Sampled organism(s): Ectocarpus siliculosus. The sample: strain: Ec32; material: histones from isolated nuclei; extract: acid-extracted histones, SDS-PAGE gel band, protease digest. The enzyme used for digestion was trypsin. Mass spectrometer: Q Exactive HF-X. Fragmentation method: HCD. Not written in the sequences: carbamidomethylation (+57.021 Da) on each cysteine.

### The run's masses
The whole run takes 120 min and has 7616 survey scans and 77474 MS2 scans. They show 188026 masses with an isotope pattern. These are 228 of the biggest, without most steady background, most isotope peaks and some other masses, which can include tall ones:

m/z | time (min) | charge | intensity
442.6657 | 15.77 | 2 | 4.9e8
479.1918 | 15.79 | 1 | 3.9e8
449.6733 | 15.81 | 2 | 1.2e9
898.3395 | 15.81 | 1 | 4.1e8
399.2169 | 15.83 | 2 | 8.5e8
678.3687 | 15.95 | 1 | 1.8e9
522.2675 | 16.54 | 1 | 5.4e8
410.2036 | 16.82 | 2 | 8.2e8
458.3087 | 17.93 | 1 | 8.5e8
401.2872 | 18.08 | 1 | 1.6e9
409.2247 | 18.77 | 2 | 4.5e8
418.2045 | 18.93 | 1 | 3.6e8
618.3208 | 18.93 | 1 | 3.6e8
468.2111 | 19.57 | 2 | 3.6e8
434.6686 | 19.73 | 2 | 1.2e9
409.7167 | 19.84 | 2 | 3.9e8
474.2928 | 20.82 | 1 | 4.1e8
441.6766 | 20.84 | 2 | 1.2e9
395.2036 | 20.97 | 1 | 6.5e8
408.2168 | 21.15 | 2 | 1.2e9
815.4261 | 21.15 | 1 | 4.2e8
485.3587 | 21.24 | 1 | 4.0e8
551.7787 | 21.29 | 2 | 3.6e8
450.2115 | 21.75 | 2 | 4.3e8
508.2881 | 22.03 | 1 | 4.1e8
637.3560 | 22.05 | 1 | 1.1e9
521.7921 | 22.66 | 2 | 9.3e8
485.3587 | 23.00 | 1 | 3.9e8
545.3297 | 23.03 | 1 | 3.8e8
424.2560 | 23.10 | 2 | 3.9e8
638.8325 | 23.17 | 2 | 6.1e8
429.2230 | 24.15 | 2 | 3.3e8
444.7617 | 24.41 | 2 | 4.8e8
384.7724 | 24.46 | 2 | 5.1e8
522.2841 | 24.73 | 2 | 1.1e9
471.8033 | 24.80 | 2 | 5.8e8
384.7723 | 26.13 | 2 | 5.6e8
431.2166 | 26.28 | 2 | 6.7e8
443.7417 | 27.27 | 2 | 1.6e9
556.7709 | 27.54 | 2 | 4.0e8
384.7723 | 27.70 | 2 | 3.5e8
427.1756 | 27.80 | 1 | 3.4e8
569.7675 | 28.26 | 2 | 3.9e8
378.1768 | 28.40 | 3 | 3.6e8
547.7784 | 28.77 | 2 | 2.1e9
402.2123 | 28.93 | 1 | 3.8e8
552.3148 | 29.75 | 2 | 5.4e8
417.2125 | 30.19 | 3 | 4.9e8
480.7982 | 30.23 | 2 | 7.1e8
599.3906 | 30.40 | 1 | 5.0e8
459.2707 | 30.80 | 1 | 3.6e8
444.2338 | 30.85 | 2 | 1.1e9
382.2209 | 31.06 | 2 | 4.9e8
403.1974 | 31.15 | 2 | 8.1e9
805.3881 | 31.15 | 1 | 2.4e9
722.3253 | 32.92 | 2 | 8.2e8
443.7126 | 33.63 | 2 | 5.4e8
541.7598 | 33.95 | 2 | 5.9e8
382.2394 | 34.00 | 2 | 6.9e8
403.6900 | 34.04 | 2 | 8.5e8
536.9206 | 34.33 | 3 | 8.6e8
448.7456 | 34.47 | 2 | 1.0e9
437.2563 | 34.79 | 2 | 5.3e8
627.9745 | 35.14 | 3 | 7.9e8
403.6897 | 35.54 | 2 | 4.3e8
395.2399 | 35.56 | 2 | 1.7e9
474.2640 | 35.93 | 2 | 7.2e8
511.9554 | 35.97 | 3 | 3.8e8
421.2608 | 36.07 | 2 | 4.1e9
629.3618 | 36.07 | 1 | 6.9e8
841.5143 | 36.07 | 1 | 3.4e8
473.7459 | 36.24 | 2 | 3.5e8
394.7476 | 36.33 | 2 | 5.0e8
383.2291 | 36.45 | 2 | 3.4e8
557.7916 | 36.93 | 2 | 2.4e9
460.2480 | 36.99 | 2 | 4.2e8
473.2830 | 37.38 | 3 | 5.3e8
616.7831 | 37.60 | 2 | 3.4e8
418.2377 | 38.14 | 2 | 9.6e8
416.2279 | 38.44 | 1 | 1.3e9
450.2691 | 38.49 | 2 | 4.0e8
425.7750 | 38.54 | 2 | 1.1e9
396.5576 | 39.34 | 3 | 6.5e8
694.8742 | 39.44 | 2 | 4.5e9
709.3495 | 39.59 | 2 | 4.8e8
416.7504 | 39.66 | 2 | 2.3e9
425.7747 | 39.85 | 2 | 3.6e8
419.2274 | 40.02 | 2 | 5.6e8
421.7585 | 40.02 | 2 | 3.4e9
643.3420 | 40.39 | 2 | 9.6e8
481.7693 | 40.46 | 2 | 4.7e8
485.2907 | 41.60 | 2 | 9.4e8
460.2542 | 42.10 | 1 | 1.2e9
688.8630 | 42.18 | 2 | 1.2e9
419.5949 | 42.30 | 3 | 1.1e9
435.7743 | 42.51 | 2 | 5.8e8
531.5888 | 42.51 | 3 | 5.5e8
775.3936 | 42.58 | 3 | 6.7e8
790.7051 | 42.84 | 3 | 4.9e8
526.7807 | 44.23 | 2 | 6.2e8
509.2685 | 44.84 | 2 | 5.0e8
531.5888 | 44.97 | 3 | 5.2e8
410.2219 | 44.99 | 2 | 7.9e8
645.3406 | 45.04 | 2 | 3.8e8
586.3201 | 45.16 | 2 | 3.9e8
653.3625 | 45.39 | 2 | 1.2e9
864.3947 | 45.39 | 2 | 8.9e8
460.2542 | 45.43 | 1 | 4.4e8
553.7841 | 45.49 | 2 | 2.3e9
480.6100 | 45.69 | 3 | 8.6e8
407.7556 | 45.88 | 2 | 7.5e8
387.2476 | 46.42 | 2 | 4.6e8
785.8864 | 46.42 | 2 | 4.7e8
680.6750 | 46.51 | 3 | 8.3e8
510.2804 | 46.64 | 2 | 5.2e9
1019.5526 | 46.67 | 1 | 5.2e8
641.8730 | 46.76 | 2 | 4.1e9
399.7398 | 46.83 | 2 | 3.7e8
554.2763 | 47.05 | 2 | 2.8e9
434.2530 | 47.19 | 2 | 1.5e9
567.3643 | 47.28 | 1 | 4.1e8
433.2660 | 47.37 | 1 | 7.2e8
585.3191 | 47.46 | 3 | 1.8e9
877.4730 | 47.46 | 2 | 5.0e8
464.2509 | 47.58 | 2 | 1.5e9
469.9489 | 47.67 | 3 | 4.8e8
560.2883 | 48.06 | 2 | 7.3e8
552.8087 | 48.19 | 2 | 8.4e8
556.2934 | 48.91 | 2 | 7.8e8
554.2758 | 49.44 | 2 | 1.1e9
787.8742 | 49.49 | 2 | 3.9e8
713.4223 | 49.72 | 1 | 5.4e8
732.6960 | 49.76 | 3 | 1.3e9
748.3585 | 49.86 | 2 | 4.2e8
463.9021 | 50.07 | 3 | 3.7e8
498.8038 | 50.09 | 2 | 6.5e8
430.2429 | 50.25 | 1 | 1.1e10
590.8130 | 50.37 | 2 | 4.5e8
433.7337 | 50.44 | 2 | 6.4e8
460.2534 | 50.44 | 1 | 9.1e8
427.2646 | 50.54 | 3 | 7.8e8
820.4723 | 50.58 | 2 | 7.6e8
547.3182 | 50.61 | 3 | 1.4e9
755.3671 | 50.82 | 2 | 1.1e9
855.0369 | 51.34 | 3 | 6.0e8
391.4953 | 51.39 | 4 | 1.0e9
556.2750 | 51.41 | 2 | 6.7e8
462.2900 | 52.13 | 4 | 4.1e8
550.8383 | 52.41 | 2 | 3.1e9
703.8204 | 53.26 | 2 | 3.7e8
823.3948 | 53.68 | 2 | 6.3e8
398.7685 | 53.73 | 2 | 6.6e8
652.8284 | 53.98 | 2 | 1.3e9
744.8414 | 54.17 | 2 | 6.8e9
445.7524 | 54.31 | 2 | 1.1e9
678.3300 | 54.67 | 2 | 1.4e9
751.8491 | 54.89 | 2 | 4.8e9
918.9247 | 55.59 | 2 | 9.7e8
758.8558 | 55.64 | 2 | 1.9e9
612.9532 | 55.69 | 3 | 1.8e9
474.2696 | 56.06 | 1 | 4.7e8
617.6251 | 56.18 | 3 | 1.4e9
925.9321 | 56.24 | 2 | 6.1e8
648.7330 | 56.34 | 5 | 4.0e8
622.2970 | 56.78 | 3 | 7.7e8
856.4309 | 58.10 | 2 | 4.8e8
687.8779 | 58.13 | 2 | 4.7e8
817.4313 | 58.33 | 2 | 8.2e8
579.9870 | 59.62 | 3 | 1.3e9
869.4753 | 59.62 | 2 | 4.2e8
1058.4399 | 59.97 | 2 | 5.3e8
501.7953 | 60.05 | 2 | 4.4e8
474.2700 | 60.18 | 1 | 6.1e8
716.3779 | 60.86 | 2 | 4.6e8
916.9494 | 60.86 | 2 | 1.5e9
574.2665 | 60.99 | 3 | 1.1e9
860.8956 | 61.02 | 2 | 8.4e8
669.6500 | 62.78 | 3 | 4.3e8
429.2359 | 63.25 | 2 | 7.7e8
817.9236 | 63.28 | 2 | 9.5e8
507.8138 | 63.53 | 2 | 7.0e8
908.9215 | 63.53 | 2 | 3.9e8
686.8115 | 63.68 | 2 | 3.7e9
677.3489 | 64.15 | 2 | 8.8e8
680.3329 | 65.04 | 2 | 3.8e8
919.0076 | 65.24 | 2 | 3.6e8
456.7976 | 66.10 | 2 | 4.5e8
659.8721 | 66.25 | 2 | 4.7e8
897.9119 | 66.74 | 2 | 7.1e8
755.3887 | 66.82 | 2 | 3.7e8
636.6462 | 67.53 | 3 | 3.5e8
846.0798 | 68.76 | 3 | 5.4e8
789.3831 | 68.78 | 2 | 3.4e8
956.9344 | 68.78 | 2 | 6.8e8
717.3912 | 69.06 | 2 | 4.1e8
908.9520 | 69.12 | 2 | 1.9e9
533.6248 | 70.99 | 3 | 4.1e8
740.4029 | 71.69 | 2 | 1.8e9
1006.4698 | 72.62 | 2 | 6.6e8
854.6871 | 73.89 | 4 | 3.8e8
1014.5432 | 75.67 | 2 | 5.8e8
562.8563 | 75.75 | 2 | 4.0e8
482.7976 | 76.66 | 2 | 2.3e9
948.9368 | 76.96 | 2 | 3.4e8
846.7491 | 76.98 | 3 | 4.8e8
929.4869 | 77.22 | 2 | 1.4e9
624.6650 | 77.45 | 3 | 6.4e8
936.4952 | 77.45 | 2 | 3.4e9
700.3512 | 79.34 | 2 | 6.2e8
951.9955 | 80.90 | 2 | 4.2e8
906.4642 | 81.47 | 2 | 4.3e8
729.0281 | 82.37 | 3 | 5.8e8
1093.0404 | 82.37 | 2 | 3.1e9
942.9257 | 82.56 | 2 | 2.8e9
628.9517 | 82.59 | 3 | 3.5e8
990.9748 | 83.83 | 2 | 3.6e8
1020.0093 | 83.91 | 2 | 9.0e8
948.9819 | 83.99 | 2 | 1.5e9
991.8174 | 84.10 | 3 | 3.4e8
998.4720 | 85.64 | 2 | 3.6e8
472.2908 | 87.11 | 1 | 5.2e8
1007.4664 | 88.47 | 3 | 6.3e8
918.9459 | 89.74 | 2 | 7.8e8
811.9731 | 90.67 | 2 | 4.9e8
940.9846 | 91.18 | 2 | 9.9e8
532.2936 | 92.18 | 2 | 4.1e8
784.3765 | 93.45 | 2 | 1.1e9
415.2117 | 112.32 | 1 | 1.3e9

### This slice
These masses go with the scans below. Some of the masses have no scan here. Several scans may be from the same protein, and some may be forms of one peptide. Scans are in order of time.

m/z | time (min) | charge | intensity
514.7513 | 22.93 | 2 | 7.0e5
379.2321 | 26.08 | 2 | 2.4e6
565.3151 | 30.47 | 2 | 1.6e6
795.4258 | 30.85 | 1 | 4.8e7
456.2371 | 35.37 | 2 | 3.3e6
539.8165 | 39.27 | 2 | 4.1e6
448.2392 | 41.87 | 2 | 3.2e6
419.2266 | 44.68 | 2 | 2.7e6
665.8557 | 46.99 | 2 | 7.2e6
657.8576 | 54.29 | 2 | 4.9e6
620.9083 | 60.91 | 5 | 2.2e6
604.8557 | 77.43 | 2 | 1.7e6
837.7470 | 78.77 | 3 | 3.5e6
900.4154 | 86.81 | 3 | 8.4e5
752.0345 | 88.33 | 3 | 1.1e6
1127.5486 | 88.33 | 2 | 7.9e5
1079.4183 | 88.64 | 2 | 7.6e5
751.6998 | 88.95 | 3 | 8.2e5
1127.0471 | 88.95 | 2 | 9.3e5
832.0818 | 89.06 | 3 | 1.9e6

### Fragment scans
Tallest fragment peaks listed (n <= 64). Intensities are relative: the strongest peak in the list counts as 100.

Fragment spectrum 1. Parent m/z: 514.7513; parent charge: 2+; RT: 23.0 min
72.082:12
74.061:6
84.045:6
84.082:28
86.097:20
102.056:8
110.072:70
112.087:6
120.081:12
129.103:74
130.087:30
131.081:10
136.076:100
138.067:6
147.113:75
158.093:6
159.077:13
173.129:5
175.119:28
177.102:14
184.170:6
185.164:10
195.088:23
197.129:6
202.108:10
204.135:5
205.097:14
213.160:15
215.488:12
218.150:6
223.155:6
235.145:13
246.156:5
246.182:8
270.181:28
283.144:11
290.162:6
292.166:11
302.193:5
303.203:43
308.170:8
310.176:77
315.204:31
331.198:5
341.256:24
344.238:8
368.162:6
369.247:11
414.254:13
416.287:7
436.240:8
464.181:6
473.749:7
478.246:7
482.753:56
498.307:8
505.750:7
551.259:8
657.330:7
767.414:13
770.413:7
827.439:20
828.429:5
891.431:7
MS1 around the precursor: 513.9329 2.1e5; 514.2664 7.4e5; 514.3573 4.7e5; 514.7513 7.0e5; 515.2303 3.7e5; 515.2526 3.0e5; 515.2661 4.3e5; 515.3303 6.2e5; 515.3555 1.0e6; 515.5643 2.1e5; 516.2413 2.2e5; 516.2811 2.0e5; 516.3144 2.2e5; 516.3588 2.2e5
Identified fragments: 72.082 is V immonium, 84.045 is Q-NH3 immonium, 86.097 is L/I immonium, 110.072 is H immonium, 112.087 is R-NH3 immonium, 158.093 is y1-NH3, 175.119 is y1, 195.088 is b2, 290.162 is b3-H2O, 308.170 is b3, 478.246 is y4, 482.753 is precursor-CH4SO++, 505.750 is precursor-H2O++, 551.259 is b5, 657.330 is y6-CH4SO, 770.413 is y7-CH4SO, 827.439 is y8-CH4SO, 891.431 is y8
Candidate peptides:
1. HGIQDVGM[+15.9949]R [0.99]
From: Inosine-5'-monophosphate dehydrogenase (Esi_0328_0011, D7FXH2)

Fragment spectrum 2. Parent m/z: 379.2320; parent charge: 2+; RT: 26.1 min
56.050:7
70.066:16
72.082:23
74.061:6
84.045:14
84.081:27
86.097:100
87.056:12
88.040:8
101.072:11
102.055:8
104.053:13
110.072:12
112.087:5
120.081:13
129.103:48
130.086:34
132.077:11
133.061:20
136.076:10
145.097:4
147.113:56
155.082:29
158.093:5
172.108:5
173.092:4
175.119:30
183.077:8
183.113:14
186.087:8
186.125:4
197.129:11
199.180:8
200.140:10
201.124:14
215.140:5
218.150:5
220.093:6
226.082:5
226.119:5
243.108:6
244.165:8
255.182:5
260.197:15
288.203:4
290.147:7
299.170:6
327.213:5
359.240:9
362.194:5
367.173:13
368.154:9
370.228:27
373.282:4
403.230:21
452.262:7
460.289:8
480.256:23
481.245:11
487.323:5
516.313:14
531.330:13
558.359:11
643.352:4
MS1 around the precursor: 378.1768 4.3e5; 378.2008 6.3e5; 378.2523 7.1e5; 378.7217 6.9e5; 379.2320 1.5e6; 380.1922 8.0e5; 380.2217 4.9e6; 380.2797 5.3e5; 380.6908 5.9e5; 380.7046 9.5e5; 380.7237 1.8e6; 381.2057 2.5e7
Identified fragments: 84.045 is Q-NH3 immonium, 84.081 is K-NH3 immonium, 86.097 is L/I immonium, 87.056 is N immonium, 101.072 is a1, 129.103 is y1-H2O, 130.086 is y1-NH3, 147.113 is y1, 172.108 is a2, 183.077 is b2-NH3, 244.165 is y4++, 260.197 is y2, 299.170 is internal ANL, 367.173 is b4-H2O, 368.154 is b4-NH3, 370.228 is precursor-H2O++, 373.282 is y3, 480.256 is b5-H2O, 481.245 is b5-NH3, 487.323 is y4, 558.359 is y5
Candidate peptides:
1. QAANLIK [0.90]
From: Inosine-5'-monophosphate dehydrogenase (Esi_0328_0011, D7FXH2)

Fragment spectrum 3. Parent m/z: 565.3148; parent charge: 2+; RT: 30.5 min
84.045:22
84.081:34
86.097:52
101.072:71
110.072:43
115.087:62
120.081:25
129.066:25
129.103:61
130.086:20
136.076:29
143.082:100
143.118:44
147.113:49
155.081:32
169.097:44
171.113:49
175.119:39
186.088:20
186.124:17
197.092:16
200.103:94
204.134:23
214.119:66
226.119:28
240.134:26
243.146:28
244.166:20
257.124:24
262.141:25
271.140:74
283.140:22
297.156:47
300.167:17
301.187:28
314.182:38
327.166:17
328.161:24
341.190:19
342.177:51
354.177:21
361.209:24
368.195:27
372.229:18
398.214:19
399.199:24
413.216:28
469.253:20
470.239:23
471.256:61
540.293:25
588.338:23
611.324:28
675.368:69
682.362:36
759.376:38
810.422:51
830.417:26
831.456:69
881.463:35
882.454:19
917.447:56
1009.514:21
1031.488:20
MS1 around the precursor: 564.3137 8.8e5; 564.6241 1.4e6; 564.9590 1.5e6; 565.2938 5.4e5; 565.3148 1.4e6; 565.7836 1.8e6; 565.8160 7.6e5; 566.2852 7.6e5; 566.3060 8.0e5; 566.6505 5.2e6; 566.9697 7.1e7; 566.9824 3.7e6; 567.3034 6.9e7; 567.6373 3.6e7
Identified fragments: 84.045 is Q-NH3 immonium, 84.081 is K-NH3 immonium, 101.072 is Q immonium, 129.103 is y1-H2O, 130.086 is y1-NH3, 143.118 is a2, 147.113 is y1, 171.113 is b2, 262.141 is y2, 361.209 is y3, 471.256 is y10-H2O++, 588.338 is y6, 675.368 is y7, 831.456 is y9
Candidate peptides:
1. VAQGVSGAVVDK [0.99]
From: Inosine-5'-monophosphate dehydrogenase (Esi_0328_0011, D7FXH2)

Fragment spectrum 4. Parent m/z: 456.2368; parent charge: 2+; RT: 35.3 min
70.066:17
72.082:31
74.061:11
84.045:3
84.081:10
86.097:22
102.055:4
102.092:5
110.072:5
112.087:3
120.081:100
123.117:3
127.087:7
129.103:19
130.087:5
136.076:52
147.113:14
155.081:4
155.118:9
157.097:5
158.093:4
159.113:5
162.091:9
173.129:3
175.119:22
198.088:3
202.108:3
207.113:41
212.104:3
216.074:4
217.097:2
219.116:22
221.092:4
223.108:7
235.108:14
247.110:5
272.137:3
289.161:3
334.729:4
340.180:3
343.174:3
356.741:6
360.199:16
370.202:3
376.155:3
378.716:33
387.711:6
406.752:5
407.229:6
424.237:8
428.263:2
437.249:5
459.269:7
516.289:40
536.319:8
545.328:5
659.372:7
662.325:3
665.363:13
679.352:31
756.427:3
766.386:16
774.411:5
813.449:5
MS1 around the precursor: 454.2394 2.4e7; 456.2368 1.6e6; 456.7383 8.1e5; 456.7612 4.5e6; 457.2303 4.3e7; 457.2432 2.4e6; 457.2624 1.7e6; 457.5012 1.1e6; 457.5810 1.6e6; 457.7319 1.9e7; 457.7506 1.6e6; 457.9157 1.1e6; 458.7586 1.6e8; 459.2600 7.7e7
Identified fragments: 72.082 is V immonium, 84.045 is E-H2O immonium, 102.055 is E immonium, 112.087 is R-NH3 immonium, 136.076 is Y immonium, 158.093 is y1-NH3, 175.119 is y1, 219.116 is a2, 247.110 is b2, 376.155 is b3, 424.237 is precursor-CH4SO++, 437.249 is y3, 536.319 is y4, 665.363 is y5
Candidate peptides:
1. M[+15.9949]VEVYVR [0.98]
From: U6 snRNA-associated Sm-like protein LSm4 (LSm4, D7G8J7)
Another precursor seems to contribute: FSYGVANR (2+, m/z 457.23): 235.108 is b2, 289.161 is y2, 360.199 is y3, 459.269 is y4, 516.289 is y5, 679.352 is y6, 766.386 is y7

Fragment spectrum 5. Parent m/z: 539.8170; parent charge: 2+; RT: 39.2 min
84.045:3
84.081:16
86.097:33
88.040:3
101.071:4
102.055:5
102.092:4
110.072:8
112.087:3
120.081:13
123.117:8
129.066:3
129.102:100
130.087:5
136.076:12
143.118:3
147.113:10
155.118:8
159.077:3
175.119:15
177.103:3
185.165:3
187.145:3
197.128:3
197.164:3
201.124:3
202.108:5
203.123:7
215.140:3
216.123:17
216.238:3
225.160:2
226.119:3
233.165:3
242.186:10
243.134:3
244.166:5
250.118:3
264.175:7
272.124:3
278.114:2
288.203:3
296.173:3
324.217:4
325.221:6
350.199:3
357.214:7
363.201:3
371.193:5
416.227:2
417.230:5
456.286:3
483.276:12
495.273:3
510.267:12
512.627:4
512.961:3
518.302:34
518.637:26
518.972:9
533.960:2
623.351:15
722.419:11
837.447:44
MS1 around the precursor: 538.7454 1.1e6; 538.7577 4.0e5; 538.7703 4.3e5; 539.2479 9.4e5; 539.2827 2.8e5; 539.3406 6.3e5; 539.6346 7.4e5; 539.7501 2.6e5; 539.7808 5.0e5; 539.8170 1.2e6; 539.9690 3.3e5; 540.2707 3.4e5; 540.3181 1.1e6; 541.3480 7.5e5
Identified fragments: 84.081 is K-NH3 immonium, 86.097 is L/I immonium, 88.040 is D immonium, 112.087 is R-NH3 immonium, 120.081 is F immonium, 175.119 is y1, 225.160 is b2-NH3, 242.186 is b2, 357.214 is b3, 363.201 is y3, 456.286 is b4, 483.276 is y8++, 510.267 is y4, 623.351 is y5, 722.419 is y6, 837.447 is y7
Candidate peptides:
1. LKDVIFTSR [0.99]
From: U6 snRNA-associated Sm-like protein LSm4 (LSm4, D7G8J7)

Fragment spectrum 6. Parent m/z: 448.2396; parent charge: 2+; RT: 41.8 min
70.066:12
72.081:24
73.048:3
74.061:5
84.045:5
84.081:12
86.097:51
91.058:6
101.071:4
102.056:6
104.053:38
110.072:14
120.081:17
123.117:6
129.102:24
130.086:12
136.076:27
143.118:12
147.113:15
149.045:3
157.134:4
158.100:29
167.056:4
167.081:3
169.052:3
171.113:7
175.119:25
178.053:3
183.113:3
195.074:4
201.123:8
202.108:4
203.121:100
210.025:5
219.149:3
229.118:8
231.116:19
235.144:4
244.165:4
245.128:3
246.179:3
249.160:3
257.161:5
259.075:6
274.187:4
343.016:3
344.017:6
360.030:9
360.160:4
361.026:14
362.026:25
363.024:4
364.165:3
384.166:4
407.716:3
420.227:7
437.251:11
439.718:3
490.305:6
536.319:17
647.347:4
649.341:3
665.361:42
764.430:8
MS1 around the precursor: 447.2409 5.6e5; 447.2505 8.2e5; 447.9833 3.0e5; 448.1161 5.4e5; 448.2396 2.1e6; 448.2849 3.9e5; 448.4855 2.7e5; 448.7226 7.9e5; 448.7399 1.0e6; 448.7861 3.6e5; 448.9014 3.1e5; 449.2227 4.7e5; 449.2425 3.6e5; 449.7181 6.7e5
Compared with scan 4, the neutral mass is about 15.99 Da lighter. Recurring here: that scan's y1, y3, y4 and y5. Shifted by that mass: scan 4's b2 to 231.116, b3 to 360.160.
Identified fragments: 72.081 is V immonium, 84.045 is E-H2O immonium, 102.056 is E immonium, 104.053 is M immonium, 136.076 is Y immonium, 175.119 is y1, 201.123 is internal VE-CO, 203.121 is a2, 229.118 is internal VE, 231.116 is b2, 257.161 is y2-NH3, 274.187 is y2, 360.160 is b3, 420.227 is y3-NH3, 437.251 is y3, 536.319 is y4, 647.347 is y5-H2O, 665.361 is y5, 764.430 is y6
Candidate peptides:
1. MVEVYVR [0.99]
From: U6 snRNA-associated Sm-like protein LSm4 (LSm4, D7G8J7)

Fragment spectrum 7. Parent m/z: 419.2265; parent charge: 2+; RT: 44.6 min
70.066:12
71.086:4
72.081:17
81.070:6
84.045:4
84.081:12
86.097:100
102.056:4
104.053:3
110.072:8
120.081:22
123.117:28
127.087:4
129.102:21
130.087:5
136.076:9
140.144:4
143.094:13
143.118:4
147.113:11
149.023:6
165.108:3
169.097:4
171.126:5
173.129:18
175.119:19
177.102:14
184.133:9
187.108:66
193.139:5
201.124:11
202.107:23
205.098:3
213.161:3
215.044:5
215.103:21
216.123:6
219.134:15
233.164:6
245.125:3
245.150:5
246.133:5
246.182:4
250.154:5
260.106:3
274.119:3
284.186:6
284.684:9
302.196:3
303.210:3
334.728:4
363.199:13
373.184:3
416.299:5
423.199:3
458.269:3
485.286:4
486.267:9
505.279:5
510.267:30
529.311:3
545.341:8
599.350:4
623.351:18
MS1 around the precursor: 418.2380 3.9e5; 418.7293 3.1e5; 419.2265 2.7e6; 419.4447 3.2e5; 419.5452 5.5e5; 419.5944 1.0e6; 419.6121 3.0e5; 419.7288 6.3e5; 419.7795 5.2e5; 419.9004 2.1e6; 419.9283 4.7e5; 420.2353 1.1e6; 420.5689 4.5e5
Against scan 5, the neutral mass is about 241.18 Da lighter. Recurring here: scan 5's y1, y3, y4 and y5. Shifted by that mass: that scan's b4 to 215.103 (b2 here).
Identified fragments: 72.081 is V immonium, 86.097 is L/I immonium, 120.081 is F immonium, 175.119 is y1, 187.108 is a2, 213.161 is internal VI, 215.103 is b2, 245.125 is y2-NH3, 363.199 is y3, 510.267 is y4, 623.351 is y5
Candidate peptides:
1. DVIFTSR [0.60]
From: U6 snRNA-associated Sm-like protein LSm4 (LSm4, D7G8J7), if the peptide is right
Another precursor seems to contribute: RDTLLLELKR (3+, m/z 419.59): 373.184 is b3, 416.299 is y3, 486.267 is b4, 545.341 is y4, 599.350 is b5

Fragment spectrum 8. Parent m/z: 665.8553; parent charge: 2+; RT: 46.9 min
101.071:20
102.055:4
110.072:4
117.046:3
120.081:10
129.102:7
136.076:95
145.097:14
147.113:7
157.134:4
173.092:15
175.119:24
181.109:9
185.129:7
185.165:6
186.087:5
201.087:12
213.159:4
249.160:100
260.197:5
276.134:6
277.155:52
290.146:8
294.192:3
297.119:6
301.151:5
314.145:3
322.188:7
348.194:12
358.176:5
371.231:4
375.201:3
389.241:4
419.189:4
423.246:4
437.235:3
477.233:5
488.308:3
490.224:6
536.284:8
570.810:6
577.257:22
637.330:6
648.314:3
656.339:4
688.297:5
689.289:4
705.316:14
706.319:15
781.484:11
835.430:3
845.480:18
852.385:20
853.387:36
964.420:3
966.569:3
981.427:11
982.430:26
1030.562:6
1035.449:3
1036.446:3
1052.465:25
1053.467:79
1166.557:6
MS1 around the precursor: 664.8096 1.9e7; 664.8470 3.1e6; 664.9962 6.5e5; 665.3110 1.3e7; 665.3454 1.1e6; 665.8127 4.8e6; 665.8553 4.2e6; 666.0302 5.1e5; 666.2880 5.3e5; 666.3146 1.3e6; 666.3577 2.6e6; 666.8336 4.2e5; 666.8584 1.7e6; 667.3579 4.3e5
Identified fragments: 101.071 is Q immonium, 102.055 is E immonium, 129.102 is y1-H2O, 145.097 is a2, 147.113 is y1, 173.092 is b2, 260.197 is y2, 301.151 is b3, 358.176 is b4, 371.231 is y3-H2O, 389.241 is y3, 423.246 is y7++, 488.308 is y4, 570.810 is y10-H2O++, 781.484 is y7-CH4SO, 845.480 is y7, 966.569 is y9-CH4SO, 1030.562 is y9
Candidate peptides:
1. TAQGQPM[+15.9949]LVELK [0.90]
From: U6 snRNA-associated Sm-like protein LSm4 (LSm4, D7G8J7)
Another precursor seems to contribute: YLAEFQSAEDR (2+, m/z 664.81): 175.119 is y1, 277.155 is b2, 290.146 is y2, 348.194 is b3, 419.189 is y3, 477.233 is b4, 490.224 is y4, 577.257 is y5, 705.316 is y6, 852.385 is y7, 981.427 is y8, 1052.465 is y9

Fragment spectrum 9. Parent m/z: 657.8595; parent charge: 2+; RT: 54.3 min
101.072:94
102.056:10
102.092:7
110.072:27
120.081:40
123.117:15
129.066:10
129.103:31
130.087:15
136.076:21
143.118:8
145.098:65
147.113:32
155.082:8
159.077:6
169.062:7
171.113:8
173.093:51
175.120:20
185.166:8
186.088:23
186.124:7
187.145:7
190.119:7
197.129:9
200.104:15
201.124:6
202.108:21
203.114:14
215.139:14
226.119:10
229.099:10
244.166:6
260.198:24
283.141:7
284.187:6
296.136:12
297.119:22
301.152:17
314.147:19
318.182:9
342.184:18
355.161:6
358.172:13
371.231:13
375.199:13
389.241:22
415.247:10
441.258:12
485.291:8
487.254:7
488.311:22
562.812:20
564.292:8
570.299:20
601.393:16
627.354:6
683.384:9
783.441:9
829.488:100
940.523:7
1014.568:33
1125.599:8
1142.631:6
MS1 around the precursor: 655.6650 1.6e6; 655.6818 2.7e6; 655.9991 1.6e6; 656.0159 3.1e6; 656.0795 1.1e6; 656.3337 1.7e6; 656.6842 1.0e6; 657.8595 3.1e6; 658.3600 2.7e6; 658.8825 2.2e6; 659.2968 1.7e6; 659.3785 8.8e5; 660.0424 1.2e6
Compared with scan 8, this peptide measures about 15.99 Da lighter. Shared peaks include that scan's b2, b3, b4, y1, y2, y3 and y4. Moved by the same mass, divided by the ion's charge: scan 8's y7 to 829.488, y7++ to 415.247, y9 to 1014.568.
Identified fragments: 101.072 is Q immonium, 102.056 is E immonium, 129.103 is y1-H2O, 130.087 is y1-NH3, 145.098 is a2, 147.113 is y1, 155.082 is b2-H2O, 173.093 is b2, 186.088 is internal QG, 200.104 is internal AQ, 226.119 is internal QP, 229.099 is internal PM, 260.198 is y2, 283.141 is b3-H2O, 301.152 is b3, 314.147 is internal QGQ, 342.184 is internal PML, 358.172 is b4, 371.231 is y3-H2O, 389.241 is y3, 415.247 is y7++, 441.258 is internal PMLV, 488.311 is y4, 562.812 is y10-H2O++, 570.299 is internal PMLVE, 601.393 is y5, 683.384 is internal PMLVEL, 829.488 is y7, 940.523 is y8-NH3, 1014.568 is y9, 1125.599 is y10-NH3, 1142.631 is y10
Candidate peptides:
1. TAQGQPMLVELK [0.99]
From: U6 snRNA-associated Sm-like protein LSm4 (LSm4, D7G8J7)

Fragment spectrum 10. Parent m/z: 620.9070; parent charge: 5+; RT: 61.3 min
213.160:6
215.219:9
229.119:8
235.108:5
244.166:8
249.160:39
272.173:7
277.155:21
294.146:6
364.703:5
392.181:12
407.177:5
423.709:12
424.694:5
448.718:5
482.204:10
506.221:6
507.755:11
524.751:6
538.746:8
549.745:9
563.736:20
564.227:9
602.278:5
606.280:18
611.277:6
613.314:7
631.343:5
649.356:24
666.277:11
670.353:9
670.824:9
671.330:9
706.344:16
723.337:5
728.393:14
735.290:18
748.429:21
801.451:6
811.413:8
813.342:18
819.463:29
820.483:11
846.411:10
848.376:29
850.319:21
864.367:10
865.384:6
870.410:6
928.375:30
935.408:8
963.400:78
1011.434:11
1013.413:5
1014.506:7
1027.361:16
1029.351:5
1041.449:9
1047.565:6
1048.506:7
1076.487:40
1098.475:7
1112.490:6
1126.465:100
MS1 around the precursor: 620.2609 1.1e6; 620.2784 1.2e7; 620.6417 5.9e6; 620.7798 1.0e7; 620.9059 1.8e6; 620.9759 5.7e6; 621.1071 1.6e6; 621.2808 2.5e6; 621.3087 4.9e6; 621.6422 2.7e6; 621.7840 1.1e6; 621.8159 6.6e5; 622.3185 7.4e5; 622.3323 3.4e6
Identified fragments: -
Candidate peptides: unknown

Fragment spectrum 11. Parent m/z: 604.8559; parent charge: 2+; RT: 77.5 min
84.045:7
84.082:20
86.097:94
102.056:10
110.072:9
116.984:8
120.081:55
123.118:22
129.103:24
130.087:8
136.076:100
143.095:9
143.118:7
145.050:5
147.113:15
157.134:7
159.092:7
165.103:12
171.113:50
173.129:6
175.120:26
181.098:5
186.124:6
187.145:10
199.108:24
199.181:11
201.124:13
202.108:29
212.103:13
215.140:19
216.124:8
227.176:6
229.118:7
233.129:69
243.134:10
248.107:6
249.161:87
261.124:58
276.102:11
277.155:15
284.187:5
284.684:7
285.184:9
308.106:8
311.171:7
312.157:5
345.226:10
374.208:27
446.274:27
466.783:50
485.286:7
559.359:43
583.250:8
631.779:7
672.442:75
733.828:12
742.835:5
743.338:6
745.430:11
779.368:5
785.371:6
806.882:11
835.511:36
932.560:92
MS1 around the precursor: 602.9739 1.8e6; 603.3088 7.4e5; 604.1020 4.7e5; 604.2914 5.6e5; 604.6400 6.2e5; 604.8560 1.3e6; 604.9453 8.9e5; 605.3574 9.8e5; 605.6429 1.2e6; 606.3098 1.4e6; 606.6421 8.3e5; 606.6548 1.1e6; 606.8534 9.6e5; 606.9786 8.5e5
Identified fragments: 86.097 is L/I immonium, 136.076 is Y immonium, 143.118 is internal GL-CO, 171.113 is internal GL, 175.120 is y1, 187.145 is internal IT-CO, 199.181 is internal LI-CO, 215.140 is internal IT, 227.176 is internal LI, 233.129 is internal PY-CO, 249.161 is a2, 261.124 is internal PY, 277.155 is b2, 345.226 is y3, 374.208 is b3, 446.274 is y4, 466.783 is y8++, 559.359 is y5, 672.442 is y6, 745.430 is b6-H2O, 835.511 is y7, 932.560 is y8
Candidate peptides:
1. YLPYLITGLR [0.99]
From: Inosine-5'-monophosphate dehydrogenase (Esi_0328_0011, D7FXH2)

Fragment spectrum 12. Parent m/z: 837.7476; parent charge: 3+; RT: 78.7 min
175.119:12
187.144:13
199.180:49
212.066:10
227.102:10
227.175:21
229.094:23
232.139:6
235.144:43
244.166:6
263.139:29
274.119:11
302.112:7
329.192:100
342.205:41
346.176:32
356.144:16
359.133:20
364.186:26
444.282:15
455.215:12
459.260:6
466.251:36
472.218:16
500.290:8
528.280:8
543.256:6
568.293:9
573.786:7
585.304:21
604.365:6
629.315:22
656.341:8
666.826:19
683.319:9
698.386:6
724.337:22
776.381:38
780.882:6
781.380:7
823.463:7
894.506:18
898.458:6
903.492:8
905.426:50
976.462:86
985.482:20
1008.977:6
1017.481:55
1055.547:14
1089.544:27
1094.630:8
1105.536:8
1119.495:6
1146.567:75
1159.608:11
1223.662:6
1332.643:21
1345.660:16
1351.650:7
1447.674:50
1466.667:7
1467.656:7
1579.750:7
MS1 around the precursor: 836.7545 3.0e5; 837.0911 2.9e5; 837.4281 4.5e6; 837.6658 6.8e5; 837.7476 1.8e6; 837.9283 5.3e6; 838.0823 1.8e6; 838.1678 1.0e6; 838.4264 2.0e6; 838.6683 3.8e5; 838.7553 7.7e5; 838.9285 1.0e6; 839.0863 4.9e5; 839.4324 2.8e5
Identified fragments: 235.144 is a2, 263.139 is b2, 346.176 is b3-H2O, 364.186 is b3, 459.260 is b4-H2O, 604.365 is y5, 781.380 is y13-H2O++, 985.482 is y17-CH4SO++, 1008.977 is y17-NH3++, 1017.481 is y17++, 1105.536 is y9, 1351.650 is y11, 1466.667 is y12, 1579.750 is y13
Candidate peptides:
1. YVTIPEEVLDM[+15.9949]VQEEDLSKEK picked at isotope +1 [0.90]
From: U6 snRNA-associated Sm-like protein LSm4 (LSm4, D7G8J7)

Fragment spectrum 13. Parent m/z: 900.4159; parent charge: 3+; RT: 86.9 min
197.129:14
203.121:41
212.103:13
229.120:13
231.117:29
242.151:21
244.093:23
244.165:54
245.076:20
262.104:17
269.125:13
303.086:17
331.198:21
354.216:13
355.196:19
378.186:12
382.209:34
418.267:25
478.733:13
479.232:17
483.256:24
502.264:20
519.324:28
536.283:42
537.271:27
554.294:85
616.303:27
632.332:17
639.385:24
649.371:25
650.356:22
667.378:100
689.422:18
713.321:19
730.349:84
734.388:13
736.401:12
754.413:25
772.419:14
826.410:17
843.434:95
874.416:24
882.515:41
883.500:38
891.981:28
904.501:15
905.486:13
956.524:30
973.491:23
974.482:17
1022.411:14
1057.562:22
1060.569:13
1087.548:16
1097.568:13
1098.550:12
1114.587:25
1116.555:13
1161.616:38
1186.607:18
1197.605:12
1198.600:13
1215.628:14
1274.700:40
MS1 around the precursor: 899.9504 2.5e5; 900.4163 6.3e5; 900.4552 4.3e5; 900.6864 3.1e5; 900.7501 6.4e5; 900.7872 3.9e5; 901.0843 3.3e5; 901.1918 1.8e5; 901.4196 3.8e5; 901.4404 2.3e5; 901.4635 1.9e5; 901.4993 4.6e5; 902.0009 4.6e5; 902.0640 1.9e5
Identified fragments: -
Candidate peptides: not identified

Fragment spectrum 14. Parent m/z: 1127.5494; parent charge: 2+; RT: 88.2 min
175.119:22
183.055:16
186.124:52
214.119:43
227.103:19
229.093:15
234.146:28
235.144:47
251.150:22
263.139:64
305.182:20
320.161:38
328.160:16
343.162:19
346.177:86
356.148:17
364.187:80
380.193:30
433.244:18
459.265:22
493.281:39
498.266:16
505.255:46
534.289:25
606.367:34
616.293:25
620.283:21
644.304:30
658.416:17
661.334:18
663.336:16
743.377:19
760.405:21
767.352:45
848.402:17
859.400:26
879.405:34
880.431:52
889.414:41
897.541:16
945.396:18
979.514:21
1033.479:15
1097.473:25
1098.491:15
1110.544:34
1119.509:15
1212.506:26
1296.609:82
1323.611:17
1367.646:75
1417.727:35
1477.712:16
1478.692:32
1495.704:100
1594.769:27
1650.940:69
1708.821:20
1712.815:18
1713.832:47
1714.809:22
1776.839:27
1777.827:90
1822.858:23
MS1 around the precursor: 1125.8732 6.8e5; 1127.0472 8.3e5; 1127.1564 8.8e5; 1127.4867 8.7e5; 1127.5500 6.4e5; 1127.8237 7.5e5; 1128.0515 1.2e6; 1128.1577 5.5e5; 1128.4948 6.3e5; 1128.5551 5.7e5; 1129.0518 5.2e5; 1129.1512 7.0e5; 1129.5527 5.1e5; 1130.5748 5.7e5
Identified fragments: 234.146 is y2, 235.144 is a2, 263.139 is b2, 346.177 is b3-H2O, 364.187 is b3, 459.265 is b4-H2O, 767.352 is y13-NH3++, 848.402 is y7, 1776.839 is y15
Candidate peptides:
1. YVTIPEEVLDM[+15.9949]VQEEDLSK picked at isotope +1 [0.65]
From: U6 snRNA-associated Sm-like protein LSm4 (LSm4, D7G8J7), if the peptide is right

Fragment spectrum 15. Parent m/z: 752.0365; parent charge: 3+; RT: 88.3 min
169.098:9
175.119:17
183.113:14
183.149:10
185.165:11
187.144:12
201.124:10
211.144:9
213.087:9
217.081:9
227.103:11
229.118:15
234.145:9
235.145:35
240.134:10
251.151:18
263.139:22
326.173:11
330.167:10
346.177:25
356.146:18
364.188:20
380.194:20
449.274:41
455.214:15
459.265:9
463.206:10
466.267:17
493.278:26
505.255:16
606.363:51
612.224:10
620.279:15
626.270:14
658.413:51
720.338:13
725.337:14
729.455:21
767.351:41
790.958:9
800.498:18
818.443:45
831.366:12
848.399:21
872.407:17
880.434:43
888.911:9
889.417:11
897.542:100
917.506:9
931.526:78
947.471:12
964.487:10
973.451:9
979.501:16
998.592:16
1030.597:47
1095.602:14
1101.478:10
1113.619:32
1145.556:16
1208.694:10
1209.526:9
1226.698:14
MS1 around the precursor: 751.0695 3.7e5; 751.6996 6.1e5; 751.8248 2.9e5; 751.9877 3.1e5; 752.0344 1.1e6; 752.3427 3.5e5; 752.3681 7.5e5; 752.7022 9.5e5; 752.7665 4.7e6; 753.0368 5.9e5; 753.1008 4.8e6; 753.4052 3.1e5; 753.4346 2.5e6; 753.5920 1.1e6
Identified fragments: 234.145 is y2, 235.145 is a2, 263.139 is b2, 346.177 is b3-H2O, 364.188 is b3, 459.265 is b4-H2O, 720.338 is y6, 767.351 is y13-NH3++, 831.366 is y7-NH3, 848.399 is y7, 888.911 is y15++, 889.417 is y15++ M+1, 947.471 is y8, 1209.526 is y10
Candidate peptides:
1. YVTIPEEVLDM[+15.9949]VQEEDLSK picked at isotope +1 [0.90]
From: U6 snRNA-associated Sm-like protein LSm4 (LSm4, D7G8J7)

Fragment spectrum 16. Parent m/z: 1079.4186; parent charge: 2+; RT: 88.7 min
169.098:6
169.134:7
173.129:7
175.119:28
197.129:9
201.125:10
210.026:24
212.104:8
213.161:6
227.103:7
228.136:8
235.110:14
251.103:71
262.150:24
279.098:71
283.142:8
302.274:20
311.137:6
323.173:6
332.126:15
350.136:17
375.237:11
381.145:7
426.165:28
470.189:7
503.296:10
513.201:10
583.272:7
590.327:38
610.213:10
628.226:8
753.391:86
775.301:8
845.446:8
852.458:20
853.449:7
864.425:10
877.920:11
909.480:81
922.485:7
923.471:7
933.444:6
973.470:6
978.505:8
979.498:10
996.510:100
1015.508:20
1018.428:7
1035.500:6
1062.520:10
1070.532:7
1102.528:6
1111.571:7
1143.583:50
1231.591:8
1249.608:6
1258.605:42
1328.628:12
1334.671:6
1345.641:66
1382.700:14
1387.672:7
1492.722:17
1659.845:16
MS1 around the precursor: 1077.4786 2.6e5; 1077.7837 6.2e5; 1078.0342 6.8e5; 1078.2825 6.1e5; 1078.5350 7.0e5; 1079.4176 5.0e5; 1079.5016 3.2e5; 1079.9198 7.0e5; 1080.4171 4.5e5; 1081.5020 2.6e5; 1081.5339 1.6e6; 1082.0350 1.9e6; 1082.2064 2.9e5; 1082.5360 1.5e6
Identified fragments: -
Candidate peptides: none found

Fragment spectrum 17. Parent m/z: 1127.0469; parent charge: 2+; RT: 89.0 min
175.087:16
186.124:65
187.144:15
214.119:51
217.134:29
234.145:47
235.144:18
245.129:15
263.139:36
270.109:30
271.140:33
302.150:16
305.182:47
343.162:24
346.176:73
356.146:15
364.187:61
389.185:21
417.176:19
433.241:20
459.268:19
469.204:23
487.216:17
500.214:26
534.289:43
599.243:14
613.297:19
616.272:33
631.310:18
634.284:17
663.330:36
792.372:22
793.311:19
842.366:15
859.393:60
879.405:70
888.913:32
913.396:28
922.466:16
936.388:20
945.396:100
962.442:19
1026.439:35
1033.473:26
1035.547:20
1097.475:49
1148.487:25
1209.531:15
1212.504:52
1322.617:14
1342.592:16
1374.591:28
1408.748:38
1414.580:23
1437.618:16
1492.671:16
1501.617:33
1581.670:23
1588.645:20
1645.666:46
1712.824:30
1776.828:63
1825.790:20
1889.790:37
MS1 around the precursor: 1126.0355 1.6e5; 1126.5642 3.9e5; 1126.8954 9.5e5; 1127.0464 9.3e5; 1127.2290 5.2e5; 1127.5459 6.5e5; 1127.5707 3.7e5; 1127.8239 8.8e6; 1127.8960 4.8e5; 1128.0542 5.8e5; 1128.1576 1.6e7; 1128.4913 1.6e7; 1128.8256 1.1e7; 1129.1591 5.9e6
Identified fragments: 234.145 is y2, 235.144 is a2, 245.129 is b2-H2O, 263.139 is b2, 346.176 is b3-H2O, 364.187 is b3, 888.913 is y15++, 1209.531 is y10, 1322.617 is y11, 1712.824 is y15-CH4SO, 1776.828 is y15
Candidate peptides:
1. YVTIPEEVLDM[+15.9949]VQEEDLSK [0.90]
From: U6 snRNA-associated Sm-like protein LSm4 (LSm4, D7G8J7)

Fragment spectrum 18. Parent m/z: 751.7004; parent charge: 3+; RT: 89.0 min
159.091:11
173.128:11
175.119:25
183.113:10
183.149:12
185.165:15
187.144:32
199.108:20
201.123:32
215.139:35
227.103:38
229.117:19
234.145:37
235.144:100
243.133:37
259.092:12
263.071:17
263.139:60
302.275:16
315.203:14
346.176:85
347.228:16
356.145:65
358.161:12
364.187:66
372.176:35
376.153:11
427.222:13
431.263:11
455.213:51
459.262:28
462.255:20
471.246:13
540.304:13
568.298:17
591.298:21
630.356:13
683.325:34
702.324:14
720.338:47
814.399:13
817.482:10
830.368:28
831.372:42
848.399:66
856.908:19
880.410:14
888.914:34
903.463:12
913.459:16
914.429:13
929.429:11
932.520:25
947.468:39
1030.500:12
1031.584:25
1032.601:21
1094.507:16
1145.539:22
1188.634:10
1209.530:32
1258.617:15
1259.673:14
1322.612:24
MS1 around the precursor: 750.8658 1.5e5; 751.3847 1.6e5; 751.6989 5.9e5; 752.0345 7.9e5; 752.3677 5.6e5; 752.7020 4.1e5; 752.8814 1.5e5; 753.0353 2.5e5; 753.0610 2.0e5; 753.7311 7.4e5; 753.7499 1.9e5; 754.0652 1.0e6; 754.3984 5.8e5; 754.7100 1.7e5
Same neutral mass as scan 17, in a different charge state and at about the same time. The peaks in common include that scan's b2, b3, y2, y10, y11 and y15++.
Identified fragments: 173.128 is internal VT-CO, 183.113 is internal VT-H2O, 187.144 is internal TI-CO, 199.108 is internal PE-CO, 201.123 is internal VT, 215.139 is internal TI, 227.103 is internal PE, 229.117 is internal EV, 234.145 is y2, 235.144 is a2, 259.092 is internal EE, 263.071 is internal DM[+15.9949], 263.139 is b2, 346.176 is b3-H2O, 347.228 is y3, 356.145 is internal PEE, 358.161 is internal EEV, 364.187 is b3, 376.153 is internal LDM[+15.9949], 455.213 is internal PEEV, 459.262 is b4-H2O, 462.255 is y4, 471.246 is internal EEVL, 568.298 is internal PEEVL, 591.298 is y5, 683.325 is internal PEEVLD, 702.324 is y6-H2O, 720.338 is y6, 814.399 is b7-H2O, 831.372 is y7-NH3, 848.399 is y7, 888.914 is y15++, 913.459 is b8-H2O, 947.468 is y8, 1030.500 is y9-CH4SO, 1094.507 is y9, 1145.539 is y10-CH4SO, 1209.530 is y10, 1258.617 is y11-CH4SO, 1322.612 is y11
Candidate peptides:
1. YVTIPEEVLDM[+15.9949]VQEEDLSK [0.99]
From: U6 snRNA-associated Sm-like protein LSm4 (LSm4, D7G8J7)

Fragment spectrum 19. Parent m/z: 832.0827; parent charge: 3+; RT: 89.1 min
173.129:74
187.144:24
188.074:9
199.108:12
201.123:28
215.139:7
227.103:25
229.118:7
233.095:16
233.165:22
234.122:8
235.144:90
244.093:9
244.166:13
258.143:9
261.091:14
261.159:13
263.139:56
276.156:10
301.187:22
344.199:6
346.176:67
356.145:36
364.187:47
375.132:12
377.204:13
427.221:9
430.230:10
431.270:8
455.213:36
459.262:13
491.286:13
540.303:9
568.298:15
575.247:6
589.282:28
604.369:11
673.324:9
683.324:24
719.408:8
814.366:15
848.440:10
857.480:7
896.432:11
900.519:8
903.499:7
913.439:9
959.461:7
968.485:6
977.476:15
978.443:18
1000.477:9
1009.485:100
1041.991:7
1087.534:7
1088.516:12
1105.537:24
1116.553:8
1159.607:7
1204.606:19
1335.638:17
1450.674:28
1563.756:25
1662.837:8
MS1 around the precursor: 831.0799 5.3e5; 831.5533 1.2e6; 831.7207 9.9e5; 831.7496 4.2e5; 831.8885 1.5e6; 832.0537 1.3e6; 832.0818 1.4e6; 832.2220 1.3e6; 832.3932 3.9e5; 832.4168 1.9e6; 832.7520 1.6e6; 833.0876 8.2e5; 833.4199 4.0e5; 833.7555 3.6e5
Compared with scan 18, this peptide measures about 241.15 Da heavier. Shared peaks include that scan's b2 and b3. Moved by the same mass, divided by the ion's charge: that scan's y9 to 1335.638 (y11 here), y10 to 1450.674 (y12 here), y11 to 1563.756 (y13 here), y15++ to 1009.485 (y17++ here).
Identified fragments: 173.129 is internal VT-CO, 187.144 is internal TI-CO, 199.108 is internal PE-CO, 201.123 is internal VT, 215.139 is internal TI, 227.103 is internal PE, 229.118 is internal EV, 235.144 is a2, 258.143 is y2-H2O, 263.139 is b2, 276.156 is y2, 346.176 is b3-H2O, 356.145 is internal PEE, 364.187 is b3, 455.213 is internal PEEV, 459.262 is b4-H2O, 491.286 is y4, 568.298 is internal PEEVL, 604.369 is y5, 683.324 is internal PEEVLD, 848.440 is y7, 896.432 is y15++, 959.461 is y8-H2O, 977.476 is y8, 1000.477 is y17-H2O++, 1009.485 is y17++, 1087.534 is y9-H2O, 1088.516 is y9-NH3, 1105.537 is y9, 1116.553 is y19++, 1204.606 is y10, 1335.638 is y11, 1450.674 is y12, 1563.756 is y13, 1662.837 is y14
Candidate peptides:
1. YVTIPEEVLDMVQEEDLSKEK [0.99]
From: U6 snRNA-associated Sm-like protein LSm4 (LSm4, D7G8J7)

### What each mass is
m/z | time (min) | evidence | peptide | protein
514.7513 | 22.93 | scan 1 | HGIQDVGM[+15.9949]R | Inosine-5'-monophosphate dehydrogenase (D7FXH2)
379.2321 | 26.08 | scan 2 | QAANLIK | Inosine-5'-monophosphate dehydrogenase (D7FXH2)
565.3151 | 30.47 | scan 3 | VAQGVSGAVVDK | Inosine-5'-monophosphate dehydrogenase (D7FXH2)
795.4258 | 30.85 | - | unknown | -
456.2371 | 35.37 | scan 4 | M[+15.9949]VEVYVR | LSm4
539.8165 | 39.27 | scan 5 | LKDVIFTSR | LSm4
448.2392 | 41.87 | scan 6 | MVEVYVR | LSm4
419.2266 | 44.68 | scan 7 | DVIFTSR (uncertain) | LSm4, if the peptide is right
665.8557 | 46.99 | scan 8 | TAQGQPM[+15.9949]LVELK | LSm4
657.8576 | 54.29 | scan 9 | TAQGQPMLVELK | LSm4
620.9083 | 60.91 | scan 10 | unknown | -
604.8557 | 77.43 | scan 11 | YLPYLITGLR | Inosine-5'-monophosphate dehydrogenase (D7FXH2)
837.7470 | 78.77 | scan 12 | YVTIPEEVLDM[+15.9949]VQEEDLSKEK picked at isotope +1 | LSm4
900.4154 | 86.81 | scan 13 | unknown | -
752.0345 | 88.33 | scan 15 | YVTIPEEVLDM[+15.9949]VQEEDLSK picked at isotope +1 | LSm4
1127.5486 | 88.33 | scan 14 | YVTIPEEVLDM[+15.9949]VQEEDLSK picked at isotope +1 (uncertain) | LSm4, if the peptide is right
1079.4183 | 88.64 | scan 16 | unknown | -
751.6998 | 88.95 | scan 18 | YVTIPEEVLDM[+15.9949]VQEEDLSK | LSm4
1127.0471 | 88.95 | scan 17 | YVTIPEEVLDM[+15.9949]VQEEDLSK | LSm4
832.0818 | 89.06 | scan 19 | YVTIPEEVLDMVQEEDLSKEK | LSm4

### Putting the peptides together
- Scans 1, 2, 3 and 11: 4 peptides of Inosine-5'-monophosphate dehydrogenase (Esi_0328_0011, D7FXH2). These scans cover residues 314-320, 442-453 and 459-477 of its 517 residues.
- Scans 4, 5, 6, 8, 9, 12, 15, 17, 18 and 19: 5 peptides of U6 snRNA-associated Sm-like protein LSm4 (LSm4, D7G8J7). These scans cover residues 9-20, 40-48, 56-62 and 68-88 of its 165 residues. Scans 7 and 14 may belong here too.